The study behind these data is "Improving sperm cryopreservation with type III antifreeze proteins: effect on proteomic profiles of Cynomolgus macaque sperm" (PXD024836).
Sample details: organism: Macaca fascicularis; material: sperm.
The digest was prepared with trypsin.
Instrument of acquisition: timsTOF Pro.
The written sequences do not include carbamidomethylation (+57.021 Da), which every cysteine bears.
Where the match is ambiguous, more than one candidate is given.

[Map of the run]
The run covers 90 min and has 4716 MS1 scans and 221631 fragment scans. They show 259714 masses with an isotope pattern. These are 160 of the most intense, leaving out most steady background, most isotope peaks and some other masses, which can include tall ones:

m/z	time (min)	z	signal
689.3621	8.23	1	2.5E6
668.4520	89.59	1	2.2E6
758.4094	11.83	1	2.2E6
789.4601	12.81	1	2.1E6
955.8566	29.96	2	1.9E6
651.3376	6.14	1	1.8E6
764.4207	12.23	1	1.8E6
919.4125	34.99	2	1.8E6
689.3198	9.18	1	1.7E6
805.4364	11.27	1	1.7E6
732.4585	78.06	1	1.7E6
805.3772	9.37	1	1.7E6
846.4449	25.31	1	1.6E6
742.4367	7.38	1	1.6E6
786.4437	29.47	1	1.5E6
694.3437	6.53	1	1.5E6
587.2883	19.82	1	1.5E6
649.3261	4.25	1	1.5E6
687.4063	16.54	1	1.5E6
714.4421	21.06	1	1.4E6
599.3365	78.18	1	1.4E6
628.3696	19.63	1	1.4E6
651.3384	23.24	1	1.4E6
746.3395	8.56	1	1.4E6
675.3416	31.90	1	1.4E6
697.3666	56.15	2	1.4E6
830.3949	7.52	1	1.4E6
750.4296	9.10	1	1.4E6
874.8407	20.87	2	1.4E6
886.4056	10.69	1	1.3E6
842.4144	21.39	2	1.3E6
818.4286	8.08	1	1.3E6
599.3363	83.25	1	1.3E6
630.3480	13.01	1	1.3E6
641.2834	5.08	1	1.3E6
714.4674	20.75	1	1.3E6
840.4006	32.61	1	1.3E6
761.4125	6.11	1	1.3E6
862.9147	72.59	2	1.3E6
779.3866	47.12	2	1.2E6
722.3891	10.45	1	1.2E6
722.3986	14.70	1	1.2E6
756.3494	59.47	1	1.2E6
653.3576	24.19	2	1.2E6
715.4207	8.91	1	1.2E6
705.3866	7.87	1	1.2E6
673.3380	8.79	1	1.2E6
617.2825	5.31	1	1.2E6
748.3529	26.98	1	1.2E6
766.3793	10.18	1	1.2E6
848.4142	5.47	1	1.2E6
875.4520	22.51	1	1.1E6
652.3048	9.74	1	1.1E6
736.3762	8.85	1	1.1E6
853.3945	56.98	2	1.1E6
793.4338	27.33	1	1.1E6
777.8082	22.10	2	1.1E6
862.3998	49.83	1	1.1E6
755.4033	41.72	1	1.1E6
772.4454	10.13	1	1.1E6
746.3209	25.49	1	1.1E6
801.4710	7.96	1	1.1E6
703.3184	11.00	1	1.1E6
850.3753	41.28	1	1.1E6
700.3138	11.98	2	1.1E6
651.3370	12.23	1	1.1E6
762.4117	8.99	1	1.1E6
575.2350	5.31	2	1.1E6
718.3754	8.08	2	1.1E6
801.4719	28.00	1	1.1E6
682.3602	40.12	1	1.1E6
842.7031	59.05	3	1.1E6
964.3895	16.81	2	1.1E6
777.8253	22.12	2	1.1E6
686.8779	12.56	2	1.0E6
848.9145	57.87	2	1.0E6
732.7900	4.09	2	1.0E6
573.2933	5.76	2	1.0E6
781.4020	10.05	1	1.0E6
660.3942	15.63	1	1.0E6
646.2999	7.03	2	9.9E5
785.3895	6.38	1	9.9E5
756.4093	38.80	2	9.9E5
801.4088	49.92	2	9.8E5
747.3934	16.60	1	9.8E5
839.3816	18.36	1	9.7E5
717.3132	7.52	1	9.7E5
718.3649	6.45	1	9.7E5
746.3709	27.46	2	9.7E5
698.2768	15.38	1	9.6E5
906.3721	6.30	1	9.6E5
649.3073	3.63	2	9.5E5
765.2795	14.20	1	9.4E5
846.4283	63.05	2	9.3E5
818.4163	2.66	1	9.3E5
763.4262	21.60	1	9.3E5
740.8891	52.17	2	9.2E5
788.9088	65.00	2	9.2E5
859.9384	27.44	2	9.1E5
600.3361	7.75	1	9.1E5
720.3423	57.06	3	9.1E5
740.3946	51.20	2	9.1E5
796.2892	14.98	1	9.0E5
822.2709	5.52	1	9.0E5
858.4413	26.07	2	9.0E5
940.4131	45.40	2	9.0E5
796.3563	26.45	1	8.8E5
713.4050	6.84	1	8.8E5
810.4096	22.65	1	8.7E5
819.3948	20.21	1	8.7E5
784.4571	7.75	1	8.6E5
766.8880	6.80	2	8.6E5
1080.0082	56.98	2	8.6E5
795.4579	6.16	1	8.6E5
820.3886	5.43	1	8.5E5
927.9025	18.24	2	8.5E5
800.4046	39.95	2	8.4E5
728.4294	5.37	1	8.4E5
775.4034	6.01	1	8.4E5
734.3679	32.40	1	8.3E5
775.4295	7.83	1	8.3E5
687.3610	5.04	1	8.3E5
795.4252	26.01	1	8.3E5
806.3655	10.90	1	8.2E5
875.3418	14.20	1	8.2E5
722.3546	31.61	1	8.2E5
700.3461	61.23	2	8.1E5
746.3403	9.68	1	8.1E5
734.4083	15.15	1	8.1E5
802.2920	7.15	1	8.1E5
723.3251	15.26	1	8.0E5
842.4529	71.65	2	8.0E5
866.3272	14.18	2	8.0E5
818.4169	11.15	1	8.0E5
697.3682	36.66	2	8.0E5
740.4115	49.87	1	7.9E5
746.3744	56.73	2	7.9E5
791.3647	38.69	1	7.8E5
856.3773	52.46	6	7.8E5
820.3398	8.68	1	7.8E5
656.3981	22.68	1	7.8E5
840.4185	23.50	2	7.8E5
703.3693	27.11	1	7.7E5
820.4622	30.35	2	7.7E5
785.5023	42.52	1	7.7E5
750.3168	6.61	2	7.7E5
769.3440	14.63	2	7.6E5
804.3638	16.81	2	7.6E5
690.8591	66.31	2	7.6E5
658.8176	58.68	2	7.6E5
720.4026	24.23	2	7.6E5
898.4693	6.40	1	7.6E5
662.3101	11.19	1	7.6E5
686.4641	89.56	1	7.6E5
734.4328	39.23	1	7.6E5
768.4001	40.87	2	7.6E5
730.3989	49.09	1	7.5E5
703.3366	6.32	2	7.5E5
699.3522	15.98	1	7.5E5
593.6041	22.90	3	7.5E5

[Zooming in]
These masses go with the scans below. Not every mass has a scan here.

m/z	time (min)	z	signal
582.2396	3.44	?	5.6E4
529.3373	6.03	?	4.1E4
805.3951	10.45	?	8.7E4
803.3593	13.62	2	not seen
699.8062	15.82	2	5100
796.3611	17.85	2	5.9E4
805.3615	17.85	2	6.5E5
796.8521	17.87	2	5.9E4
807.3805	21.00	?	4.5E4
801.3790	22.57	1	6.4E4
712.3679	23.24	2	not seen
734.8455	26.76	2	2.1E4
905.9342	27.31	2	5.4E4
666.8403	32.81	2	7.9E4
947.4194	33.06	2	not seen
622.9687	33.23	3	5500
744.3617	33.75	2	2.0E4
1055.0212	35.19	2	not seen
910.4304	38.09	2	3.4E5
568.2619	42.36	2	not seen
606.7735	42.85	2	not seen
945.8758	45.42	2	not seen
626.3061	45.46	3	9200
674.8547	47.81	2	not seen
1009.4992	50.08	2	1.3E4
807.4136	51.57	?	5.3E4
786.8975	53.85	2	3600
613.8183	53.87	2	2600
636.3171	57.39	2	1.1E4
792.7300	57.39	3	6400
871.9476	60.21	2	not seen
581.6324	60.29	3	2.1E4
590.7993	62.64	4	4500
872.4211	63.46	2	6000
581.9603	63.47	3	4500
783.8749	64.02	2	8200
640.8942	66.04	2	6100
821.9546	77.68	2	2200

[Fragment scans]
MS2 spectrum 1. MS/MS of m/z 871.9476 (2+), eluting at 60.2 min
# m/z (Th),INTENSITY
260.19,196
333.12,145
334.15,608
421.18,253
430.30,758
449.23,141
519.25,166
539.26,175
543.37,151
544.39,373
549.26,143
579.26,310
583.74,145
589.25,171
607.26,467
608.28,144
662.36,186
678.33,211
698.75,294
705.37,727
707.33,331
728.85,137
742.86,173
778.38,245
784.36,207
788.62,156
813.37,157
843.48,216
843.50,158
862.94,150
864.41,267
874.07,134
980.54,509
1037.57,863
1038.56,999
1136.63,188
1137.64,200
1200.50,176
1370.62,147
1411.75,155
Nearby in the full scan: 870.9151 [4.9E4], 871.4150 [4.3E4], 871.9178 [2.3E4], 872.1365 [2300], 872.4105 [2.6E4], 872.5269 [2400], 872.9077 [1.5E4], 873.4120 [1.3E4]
What each peak is: 1038.56 -> y10+ isotope; 1037.57 -> y10+; 430.30 -> y4+; 705.37 -> y13++; 334.15 -> b2+; 980.54 -> y9+; 607.26 -> b4+; 421.18 -> b3+; 1137.64 -> y11+ isotope; 260.19 -> y2+; 1136.63 -> y11+; 1200.50 -> b10+; 589.25 -> b4-H2O+; 843.50 -> y8+; 543.37 -> y5+; 862.94 -> p-H2O++; 1370.62 -> b12+
Peptide call: FWSWVGHANDIGLLK
Certainty: confident
Competing matches: none

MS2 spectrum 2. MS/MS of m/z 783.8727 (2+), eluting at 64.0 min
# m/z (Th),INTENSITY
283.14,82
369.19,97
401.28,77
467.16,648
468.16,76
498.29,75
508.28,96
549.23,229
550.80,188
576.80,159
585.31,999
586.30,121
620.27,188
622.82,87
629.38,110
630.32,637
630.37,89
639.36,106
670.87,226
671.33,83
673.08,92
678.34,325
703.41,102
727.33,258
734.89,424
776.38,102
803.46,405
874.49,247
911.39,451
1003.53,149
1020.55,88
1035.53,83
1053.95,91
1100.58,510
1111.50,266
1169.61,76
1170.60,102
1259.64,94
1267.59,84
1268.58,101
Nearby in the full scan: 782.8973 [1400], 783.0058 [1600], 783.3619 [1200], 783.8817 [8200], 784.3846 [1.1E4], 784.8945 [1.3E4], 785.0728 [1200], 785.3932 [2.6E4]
What each peak is: 585.31 -> y11-H3PO4++; 467.16 -> b3+; 1100.58 -> y10+; 734.89 -> p-H3PO4++; 803.46 -> y7+; 678.34 -> y12-H3PO4++; 727.33 -> y12++; 874.49 -> y8+; 550.80 -> y10++; 1003.53 -> y9+; 369.19 -> b3-H3PO4+; 1267.59 -> y11+; 401.28 -> y3+; 1169.61 -> y11-H3PO4+
Peptide call: IWS[+79.9663]PEATTAELIR
Certainty: confident
Competing matches: none

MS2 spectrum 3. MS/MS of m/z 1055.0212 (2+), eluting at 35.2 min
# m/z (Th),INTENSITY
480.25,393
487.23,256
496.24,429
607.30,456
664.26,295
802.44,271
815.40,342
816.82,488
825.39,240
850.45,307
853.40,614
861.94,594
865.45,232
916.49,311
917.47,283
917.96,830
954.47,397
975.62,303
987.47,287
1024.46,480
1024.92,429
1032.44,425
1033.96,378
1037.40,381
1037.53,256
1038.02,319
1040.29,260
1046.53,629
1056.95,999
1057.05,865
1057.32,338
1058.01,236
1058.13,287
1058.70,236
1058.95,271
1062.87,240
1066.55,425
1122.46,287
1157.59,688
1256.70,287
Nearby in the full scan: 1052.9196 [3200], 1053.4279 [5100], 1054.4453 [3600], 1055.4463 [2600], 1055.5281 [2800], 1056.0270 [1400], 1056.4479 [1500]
What each peak is: 1157.59 -> y10+; 1046.53 -> p-NH3++; 853.40 -> b7+; 815.40 -> b14++; 1256.70 -> y11+; 917.47 -> y16++; 487.23 -> b4+
Peptide call: FQNPQTHVIENLHAAAYR
Certainty: doubtful
Competing matches: none

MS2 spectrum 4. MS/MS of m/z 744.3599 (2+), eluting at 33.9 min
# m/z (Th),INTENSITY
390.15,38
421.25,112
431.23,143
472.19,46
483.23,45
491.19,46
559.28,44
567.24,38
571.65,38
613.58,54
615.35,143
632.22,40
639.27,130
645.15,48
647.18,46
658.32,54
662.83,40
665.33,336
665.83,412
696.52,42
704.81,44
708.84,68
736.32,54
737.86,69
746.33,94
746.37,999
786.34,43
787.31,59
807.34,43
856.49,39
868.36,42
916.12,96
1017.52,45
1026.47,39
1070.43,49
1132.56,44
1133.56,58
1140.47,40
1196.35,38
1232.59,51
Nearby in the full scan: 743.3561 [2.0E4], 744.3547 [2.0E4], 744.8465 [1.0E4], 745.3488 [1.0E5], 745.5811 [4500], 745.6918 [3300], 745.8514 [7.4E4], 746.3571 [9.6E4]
What each peak is: 665.83 -> y12++ isotope; 665.33 -> y12++; 431.23 -> y4+; 615.35 -> y6+; 708.84 -> y13++; 1232.59 -> y11+; 472.19 -> b5+; 632.22 -> b6+; 856.49 -> y8+
Peptide call: ASPTN[+0.9840]CIQAIAANR
Certainty: fairly confident
Competing matches: none

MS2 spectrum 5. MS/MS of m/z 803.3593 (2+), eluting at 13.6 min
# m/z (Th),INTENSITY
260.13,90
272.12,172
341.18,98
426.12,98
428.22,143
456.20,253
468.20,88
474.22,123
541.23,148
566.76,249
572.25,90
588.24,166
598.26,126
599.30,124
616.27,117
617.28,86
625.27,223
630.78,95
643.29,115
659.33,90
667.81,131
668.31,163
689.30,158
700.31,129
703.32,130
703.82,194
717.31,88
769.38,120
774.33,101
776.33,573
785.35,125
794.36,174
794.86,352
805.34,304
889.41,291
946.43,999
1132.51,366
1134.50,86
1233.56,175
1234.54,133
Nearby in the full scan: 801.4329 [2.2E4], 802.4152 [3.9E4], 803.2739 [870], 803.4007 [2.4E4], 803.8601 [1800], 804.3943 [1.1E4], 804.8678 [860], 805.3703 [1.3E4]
What each peak is: 946.43 -> y9+; 776.33 -> y7+; 1132.51 -> y10+; 794.86 -> p-NH3++; 889.41 -> y8+; 456.20 -> b5-H2O+; 566.76 -> y10++; 703.82 -> y13++ isotope; 1233.56 -> y11+; 794.36 -> p-H2O++; 272.12 -> b3+; 588.24 -> y5+; 668.31 -> y12++ isotope; 689.30 -> y6+; 428.22 -> y4+; 667.81 -> y12++; 703.32 -> y13++; 474.22 -> b5+; 717.31 -> b7+; 617.28 -> y11++
Peptide call: EAATTWGLSTCSHGK
Certainty: confident
Competing matches: none

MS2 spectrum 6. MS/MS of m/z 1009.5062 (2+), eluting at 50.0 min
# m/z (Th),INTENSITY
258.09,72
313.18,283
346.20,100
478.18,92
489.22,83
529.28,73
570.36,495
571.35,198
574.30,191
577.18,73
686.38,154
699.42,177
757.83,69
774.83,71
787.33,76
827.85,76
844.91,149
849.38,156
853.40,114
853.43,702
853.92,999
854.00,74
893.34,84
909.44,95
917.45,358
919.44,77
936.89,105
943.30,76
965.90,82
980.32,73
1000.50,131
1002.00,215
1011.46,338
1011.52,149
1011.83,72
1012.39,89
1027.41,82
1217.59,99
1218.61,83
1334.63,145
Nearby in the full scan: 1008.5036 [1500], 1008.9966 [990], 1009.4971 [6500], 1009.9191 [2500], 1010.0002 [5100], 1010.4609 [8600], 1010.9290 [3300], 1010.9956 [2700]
What each peak is: 853.43 -> y15++; 570.36 -> y6+; 917.45 -> y16++; 313.18 -> b3+; 686.38 -> b6+; 844.91 -> y15-NH3++; 1000.50 -> p-H2O++; 1217.59 -> y11+
Peptide call: AIQPYIDNEEFQPAAIAK
Certainty: tentative
Competing matches: none

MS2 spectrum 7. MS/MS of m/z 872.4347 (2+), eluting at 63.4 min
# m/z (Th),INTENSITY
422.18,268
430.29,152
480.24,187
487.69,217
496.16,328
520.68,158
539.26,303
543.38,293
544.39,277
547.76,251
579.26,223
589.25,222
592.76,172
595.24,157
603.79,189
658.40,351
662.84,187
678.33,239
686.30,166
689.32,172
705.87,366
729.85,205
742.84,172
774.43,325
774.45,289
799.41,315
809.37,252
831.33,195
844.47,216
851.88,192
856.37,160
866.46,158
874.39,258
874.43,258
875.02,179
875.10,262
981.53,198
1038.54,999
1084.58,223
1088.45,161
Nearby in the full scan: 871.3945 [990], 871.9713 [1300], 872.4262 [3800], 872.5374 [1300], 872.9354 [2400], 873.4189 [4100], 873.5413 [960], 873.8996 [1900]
Compared with scan 1, this peptide measures about 0.97 Da heavier. The peaks in common include that scan's y4+ and y5+. Shifted by that mass, divided by the ion's charge: that scan's y8+ to 844.47, y9+ to 981.53, y10+ to 1038.54, y13++ to 705.87.
What each peak is: 1038.54 -> y10+; 705.87 -> y13++; 658.40 -> y6+; 543.38 -> y5+; 589.25 -> b4-H2O+; 844.47 -> y8+; 981.53 -> y9+; 742.84 -> b13++; 686.30 -> b12++; 430.29 -> y4+
Peptide call: FWSWVGHAN[+0.9840]DIGLLK
Certainty: confident
Competing matches: none

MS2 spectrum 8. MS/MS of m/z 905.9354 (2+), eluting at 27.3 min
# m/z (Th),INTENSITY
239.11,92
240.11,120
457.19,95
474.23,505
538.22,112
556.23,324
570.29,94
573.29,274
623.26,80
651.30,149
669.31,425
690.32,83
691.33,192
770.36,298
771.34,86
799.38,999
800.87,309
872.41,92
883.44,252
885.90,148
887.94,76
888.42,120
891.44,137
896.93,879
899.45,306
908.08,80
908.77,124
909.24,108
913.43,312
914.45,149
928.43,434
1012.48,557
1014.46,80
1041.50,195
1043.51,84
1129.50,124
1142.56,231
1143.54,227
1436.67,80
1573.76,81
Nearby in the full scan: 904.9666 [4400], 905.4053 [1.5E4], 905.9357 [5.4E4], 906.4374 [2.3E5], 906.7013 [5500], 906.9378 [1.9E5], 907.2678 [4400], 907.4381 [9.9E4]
What each peak is: 799.38 -> y7+; 896.93 -> p-H2O++; 1012.48 -> b9+; 474.23 -> y4+; 928.43 -> y8+; 669.31 -> b6+; 556.23 -> b5+; 770.36 -> b7+; 573.29 -> y5+; 883.44 -> b8+; 1142.56 -> y10+; 1041.50 -> y9+; 651.30 -> b6-H2O+; 538.22 -> b5-H2O+; 457.19 -> y4-NH3+; 239.11 -> b2+
Peptide call: HTSTELTIEPEVPSDR
Certainty: confident
Competing matches: none
Likely co-fragmented peptide: IVYGHLDDPAGQEIER, 2+, precursor 906.44. Ions: 570.29 -> b5+; 899.45 -> y8+; 913.43 -> b8+; 1129.50 -> y10+

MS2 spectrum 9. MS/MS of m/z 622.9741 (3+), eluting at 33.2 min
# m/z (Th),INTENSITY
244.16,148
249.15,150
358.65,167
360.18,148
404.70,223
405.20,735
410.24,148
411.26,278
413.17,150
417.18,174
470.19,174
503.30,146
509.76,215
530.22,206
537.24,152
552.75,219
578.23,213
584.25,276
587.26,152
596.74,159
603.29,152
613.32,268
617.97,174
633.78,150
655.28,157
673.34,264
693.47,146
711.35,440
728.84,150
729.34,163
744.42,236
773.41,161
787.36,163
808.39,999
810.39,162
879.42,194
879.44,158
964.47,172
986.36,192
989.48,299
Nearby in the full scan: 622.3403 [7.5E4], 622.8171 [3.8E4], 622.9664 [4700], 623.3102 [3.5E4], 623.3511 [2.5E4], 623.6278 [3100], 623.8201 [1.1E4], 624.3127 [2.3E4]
What each peak is: 808.39 -> y8+; 711.35 -> y7+; 411.26 -> b4+; 613.32 -> b6-H2O+; 744.42 -> b7+; 404.70 -> y8++; 729.34 -> y14++ isotope; 879.44 -> y9+; 728.84 -> y14++
Peptide call: PLTVYGLEDAPGGHGEVR
Certainty: fairly confident
Competing matches: none

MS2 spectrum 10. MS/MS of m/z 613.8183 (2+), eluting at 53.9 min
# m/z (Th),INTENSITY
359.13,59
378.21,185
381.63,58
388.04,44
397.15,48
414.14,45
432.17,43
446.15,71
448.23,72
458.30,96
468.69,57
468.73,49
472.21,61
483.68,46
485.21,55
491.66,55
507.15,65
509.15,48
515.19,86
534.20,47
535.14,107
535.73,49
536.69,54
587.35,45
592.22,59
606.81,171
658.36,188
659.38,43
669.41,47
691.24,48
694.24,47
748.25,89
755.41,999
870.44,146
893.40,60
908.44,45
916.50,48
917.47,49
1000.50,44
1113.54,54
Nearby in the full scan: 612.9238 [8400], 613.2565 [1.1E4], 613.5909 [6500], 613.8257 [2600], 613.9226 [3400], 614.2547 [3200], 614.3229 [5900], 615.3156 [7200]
What each peak is: 755.41 -> y6+; 658.36 -> y5+; 378.21 -> y6++; 870.44 -> y7+; 448.23 -> y3+; 472.21 -> b4+; 359.13 -> internal GWD; 1113.54 -> y9+
Peptide call: IGWDPPLCLR
Certainty: confident
Competing matches: none

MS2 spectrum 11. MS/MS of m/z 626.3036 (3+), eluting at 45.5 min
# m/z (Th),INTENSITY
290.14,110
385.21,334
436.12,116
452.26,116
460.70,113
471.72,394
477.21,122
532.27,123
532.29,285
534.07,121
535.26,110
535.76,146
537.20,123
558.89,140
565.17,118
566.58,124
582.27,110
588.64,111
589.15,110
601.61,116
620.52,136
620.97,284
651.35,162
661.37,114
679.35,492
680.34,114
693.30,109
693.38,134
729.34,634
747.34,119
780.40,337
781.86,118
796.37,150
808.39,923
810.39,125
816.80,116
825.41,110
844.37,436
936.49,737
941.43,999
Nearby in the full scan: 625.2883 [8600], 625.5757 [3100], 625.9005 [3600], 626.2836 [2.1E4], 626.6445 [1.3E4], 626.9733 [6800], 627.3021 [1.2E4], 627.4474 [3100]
What each peak is: 941.43 -> y7+; 808.39 -> b6+; 936.49 -> b7+; 729.34 -> y5+; 679.35 -> b5+; 844.37 -> y6+; 780.40 -> a6+; 385.21 -> b3+; 532.29 -> b4+; 535.26 -> y8++
Peptide call: RLDFFEKPDYDYLR
Certainty: confident
Competing matches: none

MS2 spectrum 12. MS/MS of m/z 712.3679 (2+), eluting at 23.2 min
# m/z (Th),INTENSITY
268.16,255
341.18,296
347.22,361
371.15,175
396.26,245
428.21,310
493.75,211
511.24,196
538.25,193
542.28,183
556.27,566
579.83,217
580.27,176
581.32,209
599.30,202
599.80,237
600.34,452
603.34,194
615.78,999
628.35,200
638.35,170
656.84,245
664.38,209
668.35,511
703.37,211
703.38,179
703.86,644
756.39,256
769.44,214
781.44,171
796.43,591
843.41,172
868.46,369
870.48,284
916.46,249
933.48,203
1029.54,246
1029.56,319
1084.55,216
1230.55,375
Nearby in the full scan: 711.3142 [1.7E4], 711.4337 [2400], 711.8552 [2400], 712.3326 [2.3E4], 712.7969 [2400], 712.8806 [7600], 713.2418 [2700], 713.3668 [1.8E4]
What each peak is: 703.86 -> p-NH3++; 556.27 -> b5+; 668.35 -> y6+; 868.46 -> y8+; 347.22 -> y3+; 428.21 -> b4+; 341.18 -> b3+; 756.39 -> b7+; 703.37 -> p-H2O++; 581.32 -> y5+; 538.25 -> b5-H2O+; 542.28 -> y10++; 843.41 -> b8+; 781.44 -> y7+
Peptide call: [-18.0106]-ETKSQSLSYASLK
Certainty: leaning
Competing matches: none

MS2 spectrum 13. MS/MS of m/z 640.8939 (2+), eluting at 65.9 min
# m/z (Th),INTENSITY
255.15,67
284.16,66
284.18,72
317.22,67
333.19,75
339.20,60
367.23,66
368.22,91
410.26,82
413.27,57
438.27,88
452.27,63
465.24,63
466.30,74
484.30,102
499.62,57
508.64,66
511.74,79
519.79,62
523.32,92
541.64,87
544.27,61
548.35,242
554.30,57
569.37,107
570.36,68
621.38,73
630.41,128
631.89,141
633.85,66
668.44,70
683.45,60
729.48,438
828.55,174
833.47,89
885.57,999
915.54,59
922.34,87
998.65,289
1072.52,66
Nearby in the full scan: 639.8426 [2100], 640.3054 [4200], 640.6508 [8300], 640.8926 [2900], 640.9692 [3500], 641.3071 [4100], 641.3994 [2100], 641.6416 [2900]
What each peak is: 885.57 -> y9+; 729.48 -> y7+; 998.65 -> y10+; 548.35 -> y11++; 828.55 -> y8+; 631.89 -> p-H2O++; 630.41 -> y6+; 833.47 -> b10-H2O+; 466.30 -> internal PIGVV; 317.22 -> y3+; 367.23 -> internal PIGV
Peptide call: GAGPIGVVSLLVAK
Certainty: confident
Competing matches: none

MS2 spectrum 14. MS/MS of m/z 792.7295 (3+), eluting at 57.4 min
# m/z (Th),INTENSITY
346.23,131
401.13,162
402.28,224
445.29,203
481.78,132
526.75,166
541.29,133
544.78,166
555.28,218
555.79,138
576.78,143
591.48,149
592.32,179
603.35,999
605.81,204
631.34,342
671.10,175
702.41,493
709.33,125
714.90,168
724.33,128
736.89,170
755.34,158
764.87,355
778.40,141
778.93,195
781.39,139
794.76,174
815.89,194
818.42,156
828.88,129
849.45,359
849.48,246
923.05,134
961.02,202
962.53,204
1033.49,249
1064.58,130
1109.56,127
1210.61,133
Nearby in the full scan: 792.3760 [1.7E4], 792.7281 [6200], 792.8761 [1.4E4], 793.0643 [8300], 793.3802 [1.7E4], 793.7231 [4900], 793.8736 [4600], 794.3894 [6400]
What each peak is: 603.35 -> y5+; 702.41 -> y6+; 849.45 -> b8+; 849.48 -> y7+; 555.28 -> b10++; 605.81 -> b11++; 962.53 -> b9+; 445.29 -> y3+; 592.32 -> b5+; 755.34 -> b14-H2O++; 1210.61 -> b11+; 481.78 -> b9++; 828.88 -> b15-H2O++; 1109.56 -> b10+
Peptide call: NLHNITGVLM[+15.9949]TDSDFVSAVK[+43.0058]R
Certainty: tentative
Competing matches: none

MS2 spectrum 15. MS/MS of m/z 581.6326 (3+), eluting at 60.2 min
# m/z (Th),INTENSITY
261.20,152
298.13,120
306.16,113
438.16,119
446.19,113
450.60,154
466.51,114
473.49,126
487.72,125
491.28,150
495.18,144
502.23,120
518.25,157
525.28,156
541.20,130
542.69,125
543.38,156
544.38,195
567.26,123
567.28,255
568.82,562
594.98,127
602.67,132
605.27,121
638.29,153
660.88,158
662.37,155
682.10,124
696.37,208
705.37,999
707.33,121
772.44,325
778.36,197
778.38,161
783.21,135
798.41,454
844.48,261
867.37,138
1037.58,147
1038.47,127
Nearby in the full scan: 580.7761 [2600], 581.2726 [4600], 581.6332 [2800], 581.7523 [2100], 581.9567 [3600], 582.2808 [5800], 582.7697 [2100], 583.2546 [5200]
Same neutral mass as scan 1, in a different charge state and at about the same time. Recurring here: scan 1's y5+, y10+ and y13++.
What each peak is: 705.37 -> y13++; 568.82 -> y11++; 798.41 -> y14++; 772.44 -> y7+; 696.37 -> y13-H2O++; 543.38 -> y5+; 1037.58 -> y10+; 438.16 -> internal HAND; 306.16 -> a2+
Peptide call: FWSWVGHANDIGLLK
Certainty: fairly confident
Competing matches: none

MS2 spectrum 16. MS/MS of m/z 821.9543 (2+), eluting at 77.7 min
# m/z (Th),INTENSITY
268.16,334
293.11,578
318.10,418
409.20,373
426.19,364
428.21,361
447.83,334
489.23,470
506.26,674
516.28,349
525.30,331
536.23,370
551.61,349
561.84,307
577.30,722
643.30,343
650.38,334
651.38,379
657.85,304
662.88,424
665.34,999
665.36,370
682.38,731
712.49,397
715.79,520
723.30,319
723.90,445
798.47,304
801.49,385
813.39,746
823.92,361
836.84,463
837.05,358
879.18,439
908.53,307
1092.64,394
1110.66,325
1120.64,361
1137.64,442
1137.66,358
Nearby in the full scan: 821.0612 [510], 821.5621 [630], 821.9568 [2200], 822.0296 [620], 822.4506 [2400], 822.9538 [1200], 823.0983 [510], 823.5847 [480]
What each peak is: 682.38 -> b7+; 577.30 -> y5+; 506.26 -> y4+; 293.11 -> y2-NH3+; 489.23 -> y4-NH3+; 409.20 -> y3+; 665.36 -> b7-NH3+; 1120.64 -> b12-NH3+; 1137.66 -> b12+
Peptide call: QLGNLGVLGITAPVQY
Certainty: leaning
Competing matches: none

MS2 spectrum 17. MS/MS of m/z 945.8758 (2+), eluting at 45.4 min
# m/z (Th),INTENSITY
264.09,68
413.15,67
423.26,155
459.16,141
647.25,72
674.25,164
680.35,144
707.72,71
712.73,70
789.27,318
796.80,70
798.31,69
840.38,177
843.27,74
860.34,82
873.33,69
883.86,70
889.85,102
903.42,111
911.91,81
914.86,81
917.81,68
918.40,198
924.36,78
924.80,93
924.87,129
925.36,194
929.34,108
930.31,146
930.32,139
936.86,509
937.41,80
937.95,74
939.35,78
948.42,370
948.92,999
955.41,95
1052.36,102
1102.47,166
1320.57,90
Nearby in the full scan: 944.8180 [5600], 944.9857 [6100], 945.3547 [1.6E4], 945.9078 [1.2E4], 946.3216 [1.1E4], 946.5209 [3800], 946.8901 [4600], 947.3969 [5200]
What each peak is: 936.86 -> p-H2O++; 789.27 -> b7+; 840.38 -> y6+; 1102.47 -> y8+; 674.25 -> b6+; 423.26 -> y3+; 680.35 -> y5+; 459.16 -> b4+; 955.41 -> y7+; 937.41 -> y7-H2O+; 796.80 -> y12++
Peptide call: PNSCNTDFDCQEYLK
Certainty: confident
Competing matches: none

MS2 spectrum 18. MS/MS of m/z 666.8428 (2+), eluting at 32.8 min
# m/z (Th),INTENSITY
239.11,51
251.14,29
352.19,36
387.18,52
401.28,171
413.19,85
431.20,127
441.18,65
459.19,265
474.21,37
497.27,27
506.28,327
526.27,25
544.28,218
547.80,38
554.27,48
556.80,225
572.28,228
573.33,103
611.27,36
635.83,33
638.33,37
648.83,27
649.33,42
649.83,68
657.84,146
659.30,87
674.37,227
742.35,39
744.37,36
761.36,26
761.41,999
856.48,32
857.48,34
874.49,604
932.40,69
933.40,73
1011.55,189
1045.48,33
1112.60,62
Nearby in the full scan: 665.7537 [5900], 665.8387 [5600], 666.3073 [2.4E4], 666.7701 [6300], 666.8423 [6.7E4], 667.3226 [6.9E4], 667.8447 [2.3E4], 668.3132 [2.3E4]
What each peak is: 761.41 -> y7+; 874.49 -> y8+; 506.28 -> y9++; 459.19 -> b4+; 572.28 -> b5+; 674.37 -> y6+; 556.80 -> y10++; 544.28 -> a5+; 1011.55 -> y9+; 401.28 -> y3+; 657.84 -> p-H2O++; 431.20 -> a4+; 573.33 -> y5+; 659.30 -> b6+; 933.40 -> b9+ isotope; 932.40 -> b9+; 441.18 -> b4-H2O+; 1112.60 -> y10+; 239.11 -> internal TH; 554.27 -> b5-H2O+; 742.35 -> b7-H2O+; 547.80 -> y10-H2O++; 638.33 -> y11++; 744.37 -> y7-NH3+; 352.19 -> internal THL; 857.48 -> y8-H2O+ isotope; 1045.48 -> b10+; 856.48 -> y8-H2O+; 251.14 -> internal HL; 497.27 -> y9-H2O++
Peptide call: GYTHLSTGDLLR
Certainty: confident
Competing matches: none

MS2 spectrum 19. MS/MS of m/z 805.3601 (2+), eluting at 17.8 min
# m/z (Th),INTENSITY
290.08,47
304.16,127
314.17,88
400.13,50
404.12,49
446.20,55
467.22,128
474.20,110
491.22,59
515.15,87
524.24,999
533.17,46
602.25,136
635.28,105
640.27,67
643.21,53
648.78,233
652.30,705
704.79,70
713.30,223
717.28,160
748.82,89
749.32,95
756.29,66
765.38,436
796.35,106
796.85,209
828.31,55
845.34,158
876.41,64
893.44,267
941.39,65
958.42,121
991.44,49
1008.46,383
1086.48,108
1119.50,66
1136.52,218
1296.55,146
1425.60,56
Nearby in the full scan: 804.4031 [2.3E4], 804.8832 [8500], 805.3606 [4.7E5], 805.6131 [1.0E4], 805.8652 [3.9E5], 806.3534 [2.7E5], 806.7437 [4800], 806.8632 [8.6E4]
What each peak is: 524.24 -> y4+; 652.30 -> y5+; 765.38 -> y6+; 1008.46 -> y8+; 893.44 -> y7+; 648.78 -> y10++; 713.30 -> y11++; 1136.52 -> y9+; 796.85 -> p-NH3++; 717.28 -> b6+; 845.34 -> b7+; 1296.55 -> y10+; 602.25 -> b5+; 467.22 -> y3+; 304.16 -> y2+; 958.42 -> b8+; 474.20 -> b4+; 1086.48 -> b9+; 796.35 -> p-H2O++; 635.28 -> y5-NH3+; 749.32 -> y12++ isotope; 748.82 -> y12++; 314.17 -> b3+; 704.79 -> y11-NH3++; 640.27 -> y10-NH3++; 1119.50 -> y9-NH3+; 941.39 -> b8-NH3+; 876.41 -> y7-NH3+; 1425.60 -> y11+; 446.20 -> a4+; 828.31 -> b7-NH3+; 404.12 -> internal CQD; 991.44 -> y8-NH3+; 290.08 -> internal EC; 533.17 -> internal ECQD
Peptide call: LAECQDQLQGYER
Certainty: confident
Competing matches: none

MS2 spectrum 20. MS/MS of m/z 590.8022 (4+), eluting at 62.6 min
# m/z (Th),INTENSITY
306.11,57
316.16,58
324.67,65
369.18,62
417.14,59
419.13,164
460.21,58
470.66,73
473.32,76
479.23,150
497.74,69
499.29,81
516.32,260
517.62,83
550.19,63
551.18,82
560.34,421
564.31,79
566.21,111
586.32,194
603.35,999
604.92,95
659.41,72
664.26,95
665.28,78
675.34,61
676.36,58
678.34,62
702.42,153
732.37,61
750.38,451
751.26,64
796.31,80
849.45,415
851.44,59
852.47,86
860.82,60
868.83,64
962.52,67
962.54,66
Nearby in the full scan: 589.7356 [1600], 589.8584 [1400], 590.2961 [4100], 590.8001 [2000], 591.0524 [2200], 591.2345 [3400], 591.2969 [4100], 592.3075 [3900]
What each peak is: 603.35 -> y5+; 750.38 -> b7+; 849.45 -> b8+; 516.32 -> y4+; 586.32 -> y5-NH3+; 419.13 -> internal TDSD; 702.42 -> y6+; 479.23 -> b4+; 499.29 -> y4-NH3+; 962.52 -> b9+; 732.37 -> b7-H2O+
Peptide call: NLHNITGVLMTDSDFVSAVK[+43.0058]R
Certainty: tentative
Competing matches: none

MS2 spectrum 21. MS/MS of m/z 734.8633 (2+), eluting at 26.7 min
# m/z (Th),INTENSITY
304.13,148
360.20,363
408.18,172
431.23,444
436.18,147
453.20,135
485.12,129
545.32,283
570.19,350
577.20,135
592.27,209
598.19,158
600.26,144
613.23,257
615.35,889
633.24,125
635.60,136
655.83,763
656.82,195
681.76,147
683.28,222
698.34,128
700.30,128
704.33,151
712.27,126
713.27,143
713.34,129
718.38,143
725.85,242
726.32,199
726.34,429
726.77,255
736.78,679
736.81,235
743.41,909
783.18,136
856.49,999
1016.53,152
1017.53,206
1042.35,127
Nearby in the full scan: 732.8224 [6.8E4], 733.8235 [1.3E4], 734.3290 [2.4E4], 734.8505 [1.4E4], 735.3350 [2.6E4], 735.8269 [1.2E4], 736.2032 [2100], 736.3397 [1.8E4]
What each peak is: 856.49 -> y8+; 743.41 -> y7+; 615.35 -> y6+; 655.83 -> y12++; 431.23 -> y4+; 726.34 -> p-NH3++; 360.20 -> y3+; 613.23 -> b6+; 725.85 -> p-H2O++; 726.32 -> b7+; 1016.53 -> y9+; 436.18 -> b5-NH3+; 453.20 -> b5+
Peptide call: ASPT[-18.0106]NCIQAIAANR
Certainty: doubtful
Competing matches: none

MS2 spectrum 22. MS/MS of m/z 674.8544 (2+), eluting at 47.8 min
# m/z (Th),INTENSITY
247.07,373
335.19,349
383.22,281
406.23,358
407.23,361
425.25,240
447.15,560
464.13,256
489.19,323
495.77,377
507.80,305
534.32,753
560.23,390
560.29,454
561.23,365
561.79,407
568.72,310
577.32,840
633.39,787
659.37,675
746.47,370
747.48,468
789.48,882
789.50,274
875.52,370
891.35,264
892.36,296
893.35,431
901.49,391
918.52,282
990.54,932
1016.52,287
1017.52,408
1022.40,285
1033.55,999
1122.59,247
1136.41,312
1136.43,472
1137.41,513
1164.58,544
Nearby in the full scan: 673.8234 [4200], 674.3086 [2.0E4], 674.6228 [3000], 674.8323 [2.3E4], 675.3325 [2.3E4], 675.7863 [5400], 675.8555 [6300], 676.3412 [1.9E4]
What each peak is: 1033.55 -> y9+; 789.48 -> y7+; 577.32 -> y5+; 659.37 -> y6-NH3+; 1164.58 -> y10+; 560.29 -> y5-NH3+; 901.49 -> y8-NH3+; 560.23 -> b5+; 406.23 -> y4+; 335.19 -> y3+; 1016.52 -> y9-NH3+; 918.52 -> y8+
Peptide call: ALMDEIVK[+43.0058]ATSK
Certainty: fairly confident
Competing matches: none

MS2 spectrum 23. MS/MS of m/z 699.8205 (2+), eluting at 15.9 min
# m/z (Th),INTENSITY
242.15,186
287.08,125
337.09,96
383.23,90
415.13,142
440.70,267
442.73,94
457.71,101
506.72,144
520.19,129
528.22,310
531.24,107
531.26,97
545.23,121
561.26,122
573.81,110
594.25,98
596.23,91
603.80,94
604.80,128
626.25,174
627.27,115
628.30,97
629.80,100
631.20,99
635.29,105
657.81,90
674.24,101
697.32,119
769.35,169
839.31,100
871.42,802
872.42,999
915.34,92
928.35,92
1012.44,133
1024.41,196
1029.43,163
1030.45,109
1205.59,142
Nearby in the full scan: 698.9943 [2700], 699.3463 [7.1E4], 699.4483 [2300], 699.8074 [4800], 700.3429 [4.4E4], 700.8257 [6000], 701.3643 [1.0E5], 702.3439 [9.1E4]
What each peak is: none made
Peptide call: not identified

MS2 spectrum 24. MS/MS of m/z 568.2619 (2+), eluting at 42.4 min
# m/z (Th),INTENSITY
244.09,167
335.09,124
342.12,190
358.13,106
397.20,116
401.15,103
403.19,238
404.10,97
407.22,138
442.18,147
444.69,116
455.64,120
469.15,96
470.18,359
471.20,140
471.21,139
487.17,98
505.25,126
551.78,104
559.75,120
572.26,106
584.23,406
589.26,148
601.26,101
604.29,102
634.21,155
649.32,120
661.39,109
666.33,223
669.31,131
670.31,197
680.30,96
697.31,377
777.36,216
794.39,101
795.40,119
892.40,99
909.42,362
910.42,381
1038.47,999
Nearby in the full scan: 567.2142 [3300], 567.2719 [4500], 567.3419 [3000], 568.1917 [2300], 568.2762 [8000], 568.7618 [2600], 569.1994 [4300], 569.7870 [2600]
What each peak is: 1038.47 -> y8+; 584.23 -> b5+; 910.42 -> y7+ isotope; 697.31 -> b6+; 909.42 -> y7+; 470.18 -> b4+; 666.33 -> y5+; 777.36 -> y6-NH3+; 342.12 -> b3+; 244.09 -> internal DQ; 471.21 -> internal DQNL; 669.31 -> a6+; 649.32 -> y5-NH3+; 559.75 -> p-NH3++; 358.13 -> internal DQN; 794.39 -> y6+; 892.40 -> y7-NH3+; 487.17 -> internal EDQN
Peptide call: PEDQNLYEK
Certainty: confident
Competing matches: none

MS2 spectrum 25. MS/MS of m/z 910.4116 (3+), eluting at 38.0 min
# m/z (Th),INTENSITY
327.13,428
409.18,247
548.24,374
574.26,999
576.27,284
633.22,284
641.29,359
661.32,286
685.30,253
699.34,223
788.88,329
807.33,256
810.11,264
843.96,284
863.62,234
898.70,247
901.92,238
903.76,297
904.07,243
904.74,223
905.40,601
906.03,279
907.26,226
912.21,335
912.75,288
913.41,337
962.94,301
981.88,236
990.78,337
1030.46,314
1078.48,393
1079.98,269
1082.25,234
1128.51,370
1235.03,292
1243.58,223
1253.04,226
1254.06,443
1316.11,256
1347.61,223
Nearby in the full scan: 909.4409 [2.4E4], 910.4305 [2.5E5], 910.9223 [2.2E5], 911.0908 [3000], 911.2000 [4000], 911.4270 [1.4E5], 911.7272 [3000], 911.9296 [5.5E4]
What each peak is: 574.26 -> b5+; 905.40 -> b16++; 1078.48 -> y19++; 641.29 -> b11++; 904.74 -> p-NH3+++
Peptide call: SHSYVPMGHVWLEGDNLQNSTDSR
Certainty: tentative
Competing matches: none

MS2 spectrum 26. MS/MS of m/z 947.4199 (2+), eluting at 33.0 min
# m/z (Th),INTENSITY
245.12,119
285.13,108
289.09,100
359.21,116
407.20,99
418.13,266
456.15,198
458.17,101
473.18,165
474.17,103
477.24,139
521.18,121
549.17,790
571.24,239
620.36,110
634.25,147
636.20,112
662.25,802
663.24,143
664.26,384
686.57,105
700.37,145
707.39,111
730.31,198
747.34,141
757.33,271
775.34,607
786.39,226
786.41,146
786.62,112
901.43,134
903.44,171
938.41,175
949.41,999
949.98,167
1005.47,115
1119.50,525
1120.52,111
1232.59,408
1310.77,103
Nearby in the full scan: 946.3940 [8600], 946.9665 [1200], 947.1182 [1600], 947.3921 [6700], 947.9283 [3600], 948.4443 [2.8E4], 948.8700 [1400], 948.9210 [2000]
What each peak is: 662.25 -> b6+; 549.17 -> b5+; 775.34 -> b7+; 1119.50 -> y10+; 1232.59 -> y11+; 757.33 -> b7-H2O+; 418.13 -> b4+; 938.41 -> p-H2O++; 786.41 -> y7+; 901.43 -> y8+; 521.18 -> a5+; 289.09 -> b3+
Peptide call: GCAEMIISMDSSQIHSK
Certainty: fairly confident
Competing matches: none

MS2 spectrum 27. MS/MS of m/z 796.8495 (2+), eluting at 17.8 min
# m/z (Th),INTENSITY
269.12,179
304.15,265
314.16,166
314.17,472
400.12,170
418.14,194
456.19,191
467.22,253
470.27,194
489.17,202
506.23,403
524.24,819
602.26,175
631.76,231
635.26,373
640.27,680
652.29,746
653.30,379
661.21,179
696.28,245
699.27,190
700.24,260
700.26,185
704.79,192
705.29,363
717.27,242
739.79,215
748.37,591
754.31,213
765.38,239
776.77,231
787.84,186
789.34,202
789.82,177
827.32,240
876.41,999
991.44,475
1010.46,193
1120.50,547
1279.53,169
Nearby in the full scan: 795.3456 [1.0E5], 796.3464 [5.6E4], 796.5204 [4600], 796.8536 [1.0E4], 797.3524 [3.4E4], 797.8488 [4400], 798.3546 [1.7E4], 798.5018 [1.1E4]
Compared with scan 19, this peptide measures about 17.02 Da lighter. Recurring here: scan 19's b3+, b5+, y3+, y4+ and y6+. Moved by the same mass, divided by the ion's charge: scan 19's y7+ to 876.41, y8+ to 991.44, y10+ to 1279.53, y10++ to 640.27, y11++ to 704.79.
What each peak is: 876.41 -> y7+; 524.24 -> y4+; 640.27 -> y10++; 991.44 -> y8+; 314.17 -> b3+; 506.23 -> y4-H2O+; 467.22 -> y3+; 696.28 -> y11-NH3++; 765.38 -> y6+; 631.76 -> y10-NH3++; 489.17 -> internal AECQ; 418.14 -> internal ECQ; 704.79 -> y11++; 456.19 -> b4-H2O+; 699.27 -> b6-H2O+; 787.84 -> p-H2O++; 700.26 -> b6-NH3+; 602.26 -> b5+; 1279.53 -> y10+
Peptide call: LAECQDQ[-17.0265]LQGYER
Certainty: leaning
Competing matches: LAECQDQLQ[-17.0265]GYER, doubtful

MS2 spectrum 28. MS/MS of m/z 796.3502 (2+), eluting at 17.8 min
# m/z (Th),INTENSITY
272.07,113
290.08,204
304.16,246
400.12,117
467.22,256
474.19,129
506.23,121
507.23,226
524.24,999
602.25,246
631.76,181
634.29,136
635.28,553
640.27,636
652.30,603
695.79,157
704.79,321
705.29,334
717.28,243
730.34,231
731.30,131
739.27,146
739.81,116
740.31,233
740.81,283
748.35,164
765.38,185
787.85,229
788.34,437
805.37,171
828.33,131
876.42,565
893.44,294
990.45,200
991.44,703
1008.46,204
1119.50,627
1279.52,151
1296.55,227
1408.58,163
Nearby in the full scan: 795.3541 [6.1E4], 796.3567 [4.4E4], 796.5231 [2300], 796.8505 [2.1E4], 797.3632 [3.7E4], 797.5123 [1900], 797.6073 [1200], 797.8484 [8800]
Relative to scan 19, this peptide measures about 18.02 Da lighter. Recurring here: scan 19's y2+, y3+, y4+, y5+, y6+, y7+, y8+ and y10+. Moved by the same mass, divided by the ion's charge: that scan's y12++ to 739.81.
What each peak is: 524.24 -> y4+; 991.44 -> y8-NH3+; 640.27 -> y10-NH3++; 1119.50 -> y9-NH3+; 652.30 -> y5+; 876.42 -> y7-NH3+; 635.28 -> y5-NH3+; 893.44 -> y7+; 467.22 -> y3+; 304.16 -> y2+; 787.85 -> p-NH3++; 1296.55 -> y10+; 1008.46 -> y8+; 990.45 -> y8-H2O+; 765.38 -> y6+; 748.35 -> y6-NH3+; 695.79 -> y11-NH3++; 1279.52 -> y10-NH3+; 634.29 -> y5-H2O+; 731.30 -> y12-NH3++; 506.23 -> y4-H2O+; 400.12 -> internal E[-18.0106]CQ; 739.81 -> y12++
Peptide call: LAE[-18.0106]CQDQLQGYER
Certainty: fairly confident
Competing matches: none

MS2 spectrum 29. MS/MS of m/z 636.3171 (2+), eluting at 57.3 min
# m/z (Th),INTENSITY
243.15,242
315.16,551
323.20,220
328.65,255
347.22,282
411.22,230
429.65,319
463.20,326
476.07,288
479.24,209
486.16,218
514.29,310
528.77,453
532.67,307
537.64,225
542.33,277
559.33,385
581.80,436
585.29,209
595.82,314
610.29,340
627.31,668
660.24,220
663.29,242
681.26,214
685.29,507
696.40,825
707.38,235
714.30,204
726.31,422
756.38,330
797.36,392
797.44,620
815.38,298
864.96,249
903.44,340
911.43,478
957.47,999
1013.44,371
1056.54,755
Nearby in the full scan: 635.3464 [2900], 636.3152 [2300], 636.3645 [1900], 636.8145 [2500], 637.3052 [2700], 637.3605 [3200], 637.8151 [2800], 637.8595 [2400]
What each peak is: 957.47 -> y8+; 696.40 -> y6+; 1056.54 -> y9+; 627.31 -> p-H2O++; 797.44 -> y7+; 315.16 -> b3+; 528.77 -> y9++; 559.33 -> y5+; 479.24 -> y8++
Peptide call: SQVCTHLDALK
Certainty: confident
Competing matches: none

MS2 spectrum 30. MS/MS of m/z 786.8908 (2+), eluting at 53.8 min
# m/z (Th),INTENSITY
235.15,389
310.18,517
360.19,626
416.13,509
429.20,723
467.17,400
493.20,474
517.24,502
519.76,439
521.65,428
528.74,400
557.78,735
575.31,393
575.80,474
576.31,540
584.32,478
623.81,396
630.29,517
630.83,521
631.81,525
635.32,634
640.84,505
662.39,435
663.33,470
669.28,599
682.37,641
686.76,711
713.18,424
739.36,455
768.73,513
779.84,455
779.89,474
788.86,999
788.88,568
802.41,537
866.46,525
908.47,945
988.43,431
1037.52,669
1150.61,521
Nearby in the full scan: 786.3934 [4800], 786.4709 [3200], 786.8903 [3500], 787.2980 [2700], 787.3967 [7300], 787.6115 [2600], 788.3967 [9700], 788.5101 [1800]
What each peak is: none made
Peptide call: no peptide assigned

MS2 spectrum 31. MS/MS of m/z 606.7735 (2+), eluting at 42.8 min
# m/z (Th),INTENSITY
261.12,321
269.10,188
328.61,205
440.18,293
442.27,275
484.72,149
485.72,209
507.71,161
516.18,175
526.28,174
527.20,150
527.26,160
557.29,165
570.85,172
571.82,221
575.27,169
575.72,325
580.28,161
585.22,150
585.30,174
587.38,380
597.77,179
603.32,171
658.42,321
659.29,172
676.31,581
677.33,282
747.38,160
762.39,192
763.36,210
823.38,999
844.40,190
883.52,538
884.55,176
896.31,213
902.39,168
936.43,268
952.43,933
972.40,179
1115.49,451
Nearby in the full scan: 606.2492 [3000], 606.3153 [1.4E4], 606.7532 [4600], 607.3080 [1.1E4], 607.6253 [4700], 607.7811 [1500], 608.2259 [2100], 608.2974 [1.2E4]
What each peak is: 823.38 -> y7+; 952.43 -> y8+; 1115.49 -> y9+; 261.12 -> b2+; 597.77 -> p-H2O++; 659.29 -> y6-NH3+; 575.27 -> y5+
Peptide call: PYEFTDGDLR
Certainty: leaning
Competing matches: none

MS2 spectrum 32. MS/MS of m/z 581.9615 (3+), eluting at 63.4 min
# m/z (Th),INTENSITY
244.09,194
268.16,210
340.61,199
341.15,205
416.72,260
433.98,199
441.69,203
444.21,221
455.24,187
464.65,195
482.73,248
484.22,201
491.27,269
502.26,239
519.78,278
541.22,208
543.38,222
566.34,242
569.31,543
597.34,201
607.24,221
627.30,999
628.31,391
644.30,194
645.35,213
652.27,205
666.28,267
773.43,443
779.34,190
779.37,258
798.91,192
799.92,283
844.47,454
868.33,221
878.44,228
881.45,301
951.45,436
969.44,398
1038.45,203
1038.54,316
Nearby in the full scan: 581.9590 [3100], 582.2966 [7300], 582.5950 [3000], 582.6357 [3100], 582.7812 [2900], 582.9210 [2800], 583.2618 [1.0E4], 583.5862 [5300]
Same neutral mass as scan 7, in a different charge state and at about the same time. Recurring here: that scan's y5+, y8+ and y10+.
What each peak is: 569.31 -> y11++; 844.47 -> y8+; 773.43 -> y7+; 1038.54 -> y10+; 519.78 -> y10++; 491.27 -> y9++; 543.38 -> y5+; 798.91 -> y14++
Peptide call: FWSWVGHAN[+0.9840]DIGLLK
Certainty: fairly confident
Competing matches: none

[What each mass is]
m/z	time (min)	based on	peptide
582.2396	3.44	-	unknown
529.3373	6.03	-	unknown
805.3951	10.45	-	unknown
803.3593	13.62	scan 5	EAATTWGLSTCSHGK
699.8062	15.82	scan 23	unknown
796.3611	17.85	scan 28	LAE[-18.0106]CQDQLQGYER
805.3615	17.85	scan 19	LAECQDQLQGYER
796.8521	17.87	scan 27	LAECQDQ[-17.0265]LQGYER (uncertain)
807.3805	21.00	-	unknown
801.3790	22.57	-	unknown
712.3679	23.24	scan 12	[-18.0106]-ETKSQSLSYASLK (uncertain)
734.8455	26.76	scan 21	ASPT[-18.0106]NCIQAIAANR (only a guess)
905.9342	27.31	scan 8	HTSTELTIEPEVPSDR
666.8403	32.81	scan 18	GYTHLSTGDLLR
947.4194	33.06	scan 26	GCAEMIISMDSSQIHSK
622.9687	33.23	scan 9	PLTVYGLEDAPGGHGEVR
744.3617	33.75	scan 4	ASPTN[+0.9840]CIQAIAANR
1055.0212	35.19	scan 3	FQNPQTHVIENLHAAAYR (only a guess)
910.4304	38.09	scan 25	SHSYVPMGHVWLEGDNLQNSTDSR (uncertain)
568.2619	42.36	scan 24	PEDQNLYEK
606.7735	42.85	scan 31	PYEFTDGDLR (uncertain)
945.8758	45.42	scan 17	PNSCNTDFDCQEYLK
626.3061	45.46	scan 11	RLDFFEKPDYDYLR
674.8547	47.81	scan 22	ALMDEIVK[+43.0058]ATSK
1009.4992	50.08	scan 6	AIQPYIDNEEFQPAAIAK (uncertain)
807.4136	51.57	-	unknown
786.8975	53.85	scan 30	unknown
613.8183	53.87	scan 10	IGWDPPLCLR
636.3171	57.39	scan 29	SQVCTHLDALK
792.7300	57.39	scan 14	NLHNITGVLM[+15.9949]TDSDFVSAVK[+43.0058]R (only a guess)
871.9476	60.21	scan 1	FWSWVGHANDIGLLK
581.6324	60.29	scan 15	FWSWVGHANDIGLLK
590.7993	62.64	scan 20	NLHNITGVLMTDSDFVSAVK[+43.0058]R (only a guess)
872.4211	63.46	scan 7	FWSWVGHAN[+0.9840]DIGLLK
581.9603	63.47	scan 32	FWSWVGHAN[+0.9840]DIGLLK
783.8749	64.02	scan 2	IWS[+79.9663]PEATTAELIR
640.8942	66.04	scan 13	GAGPIGVVSLLVAK
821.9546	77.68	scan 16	QLGNLGVLGITAPVQY (uncertain)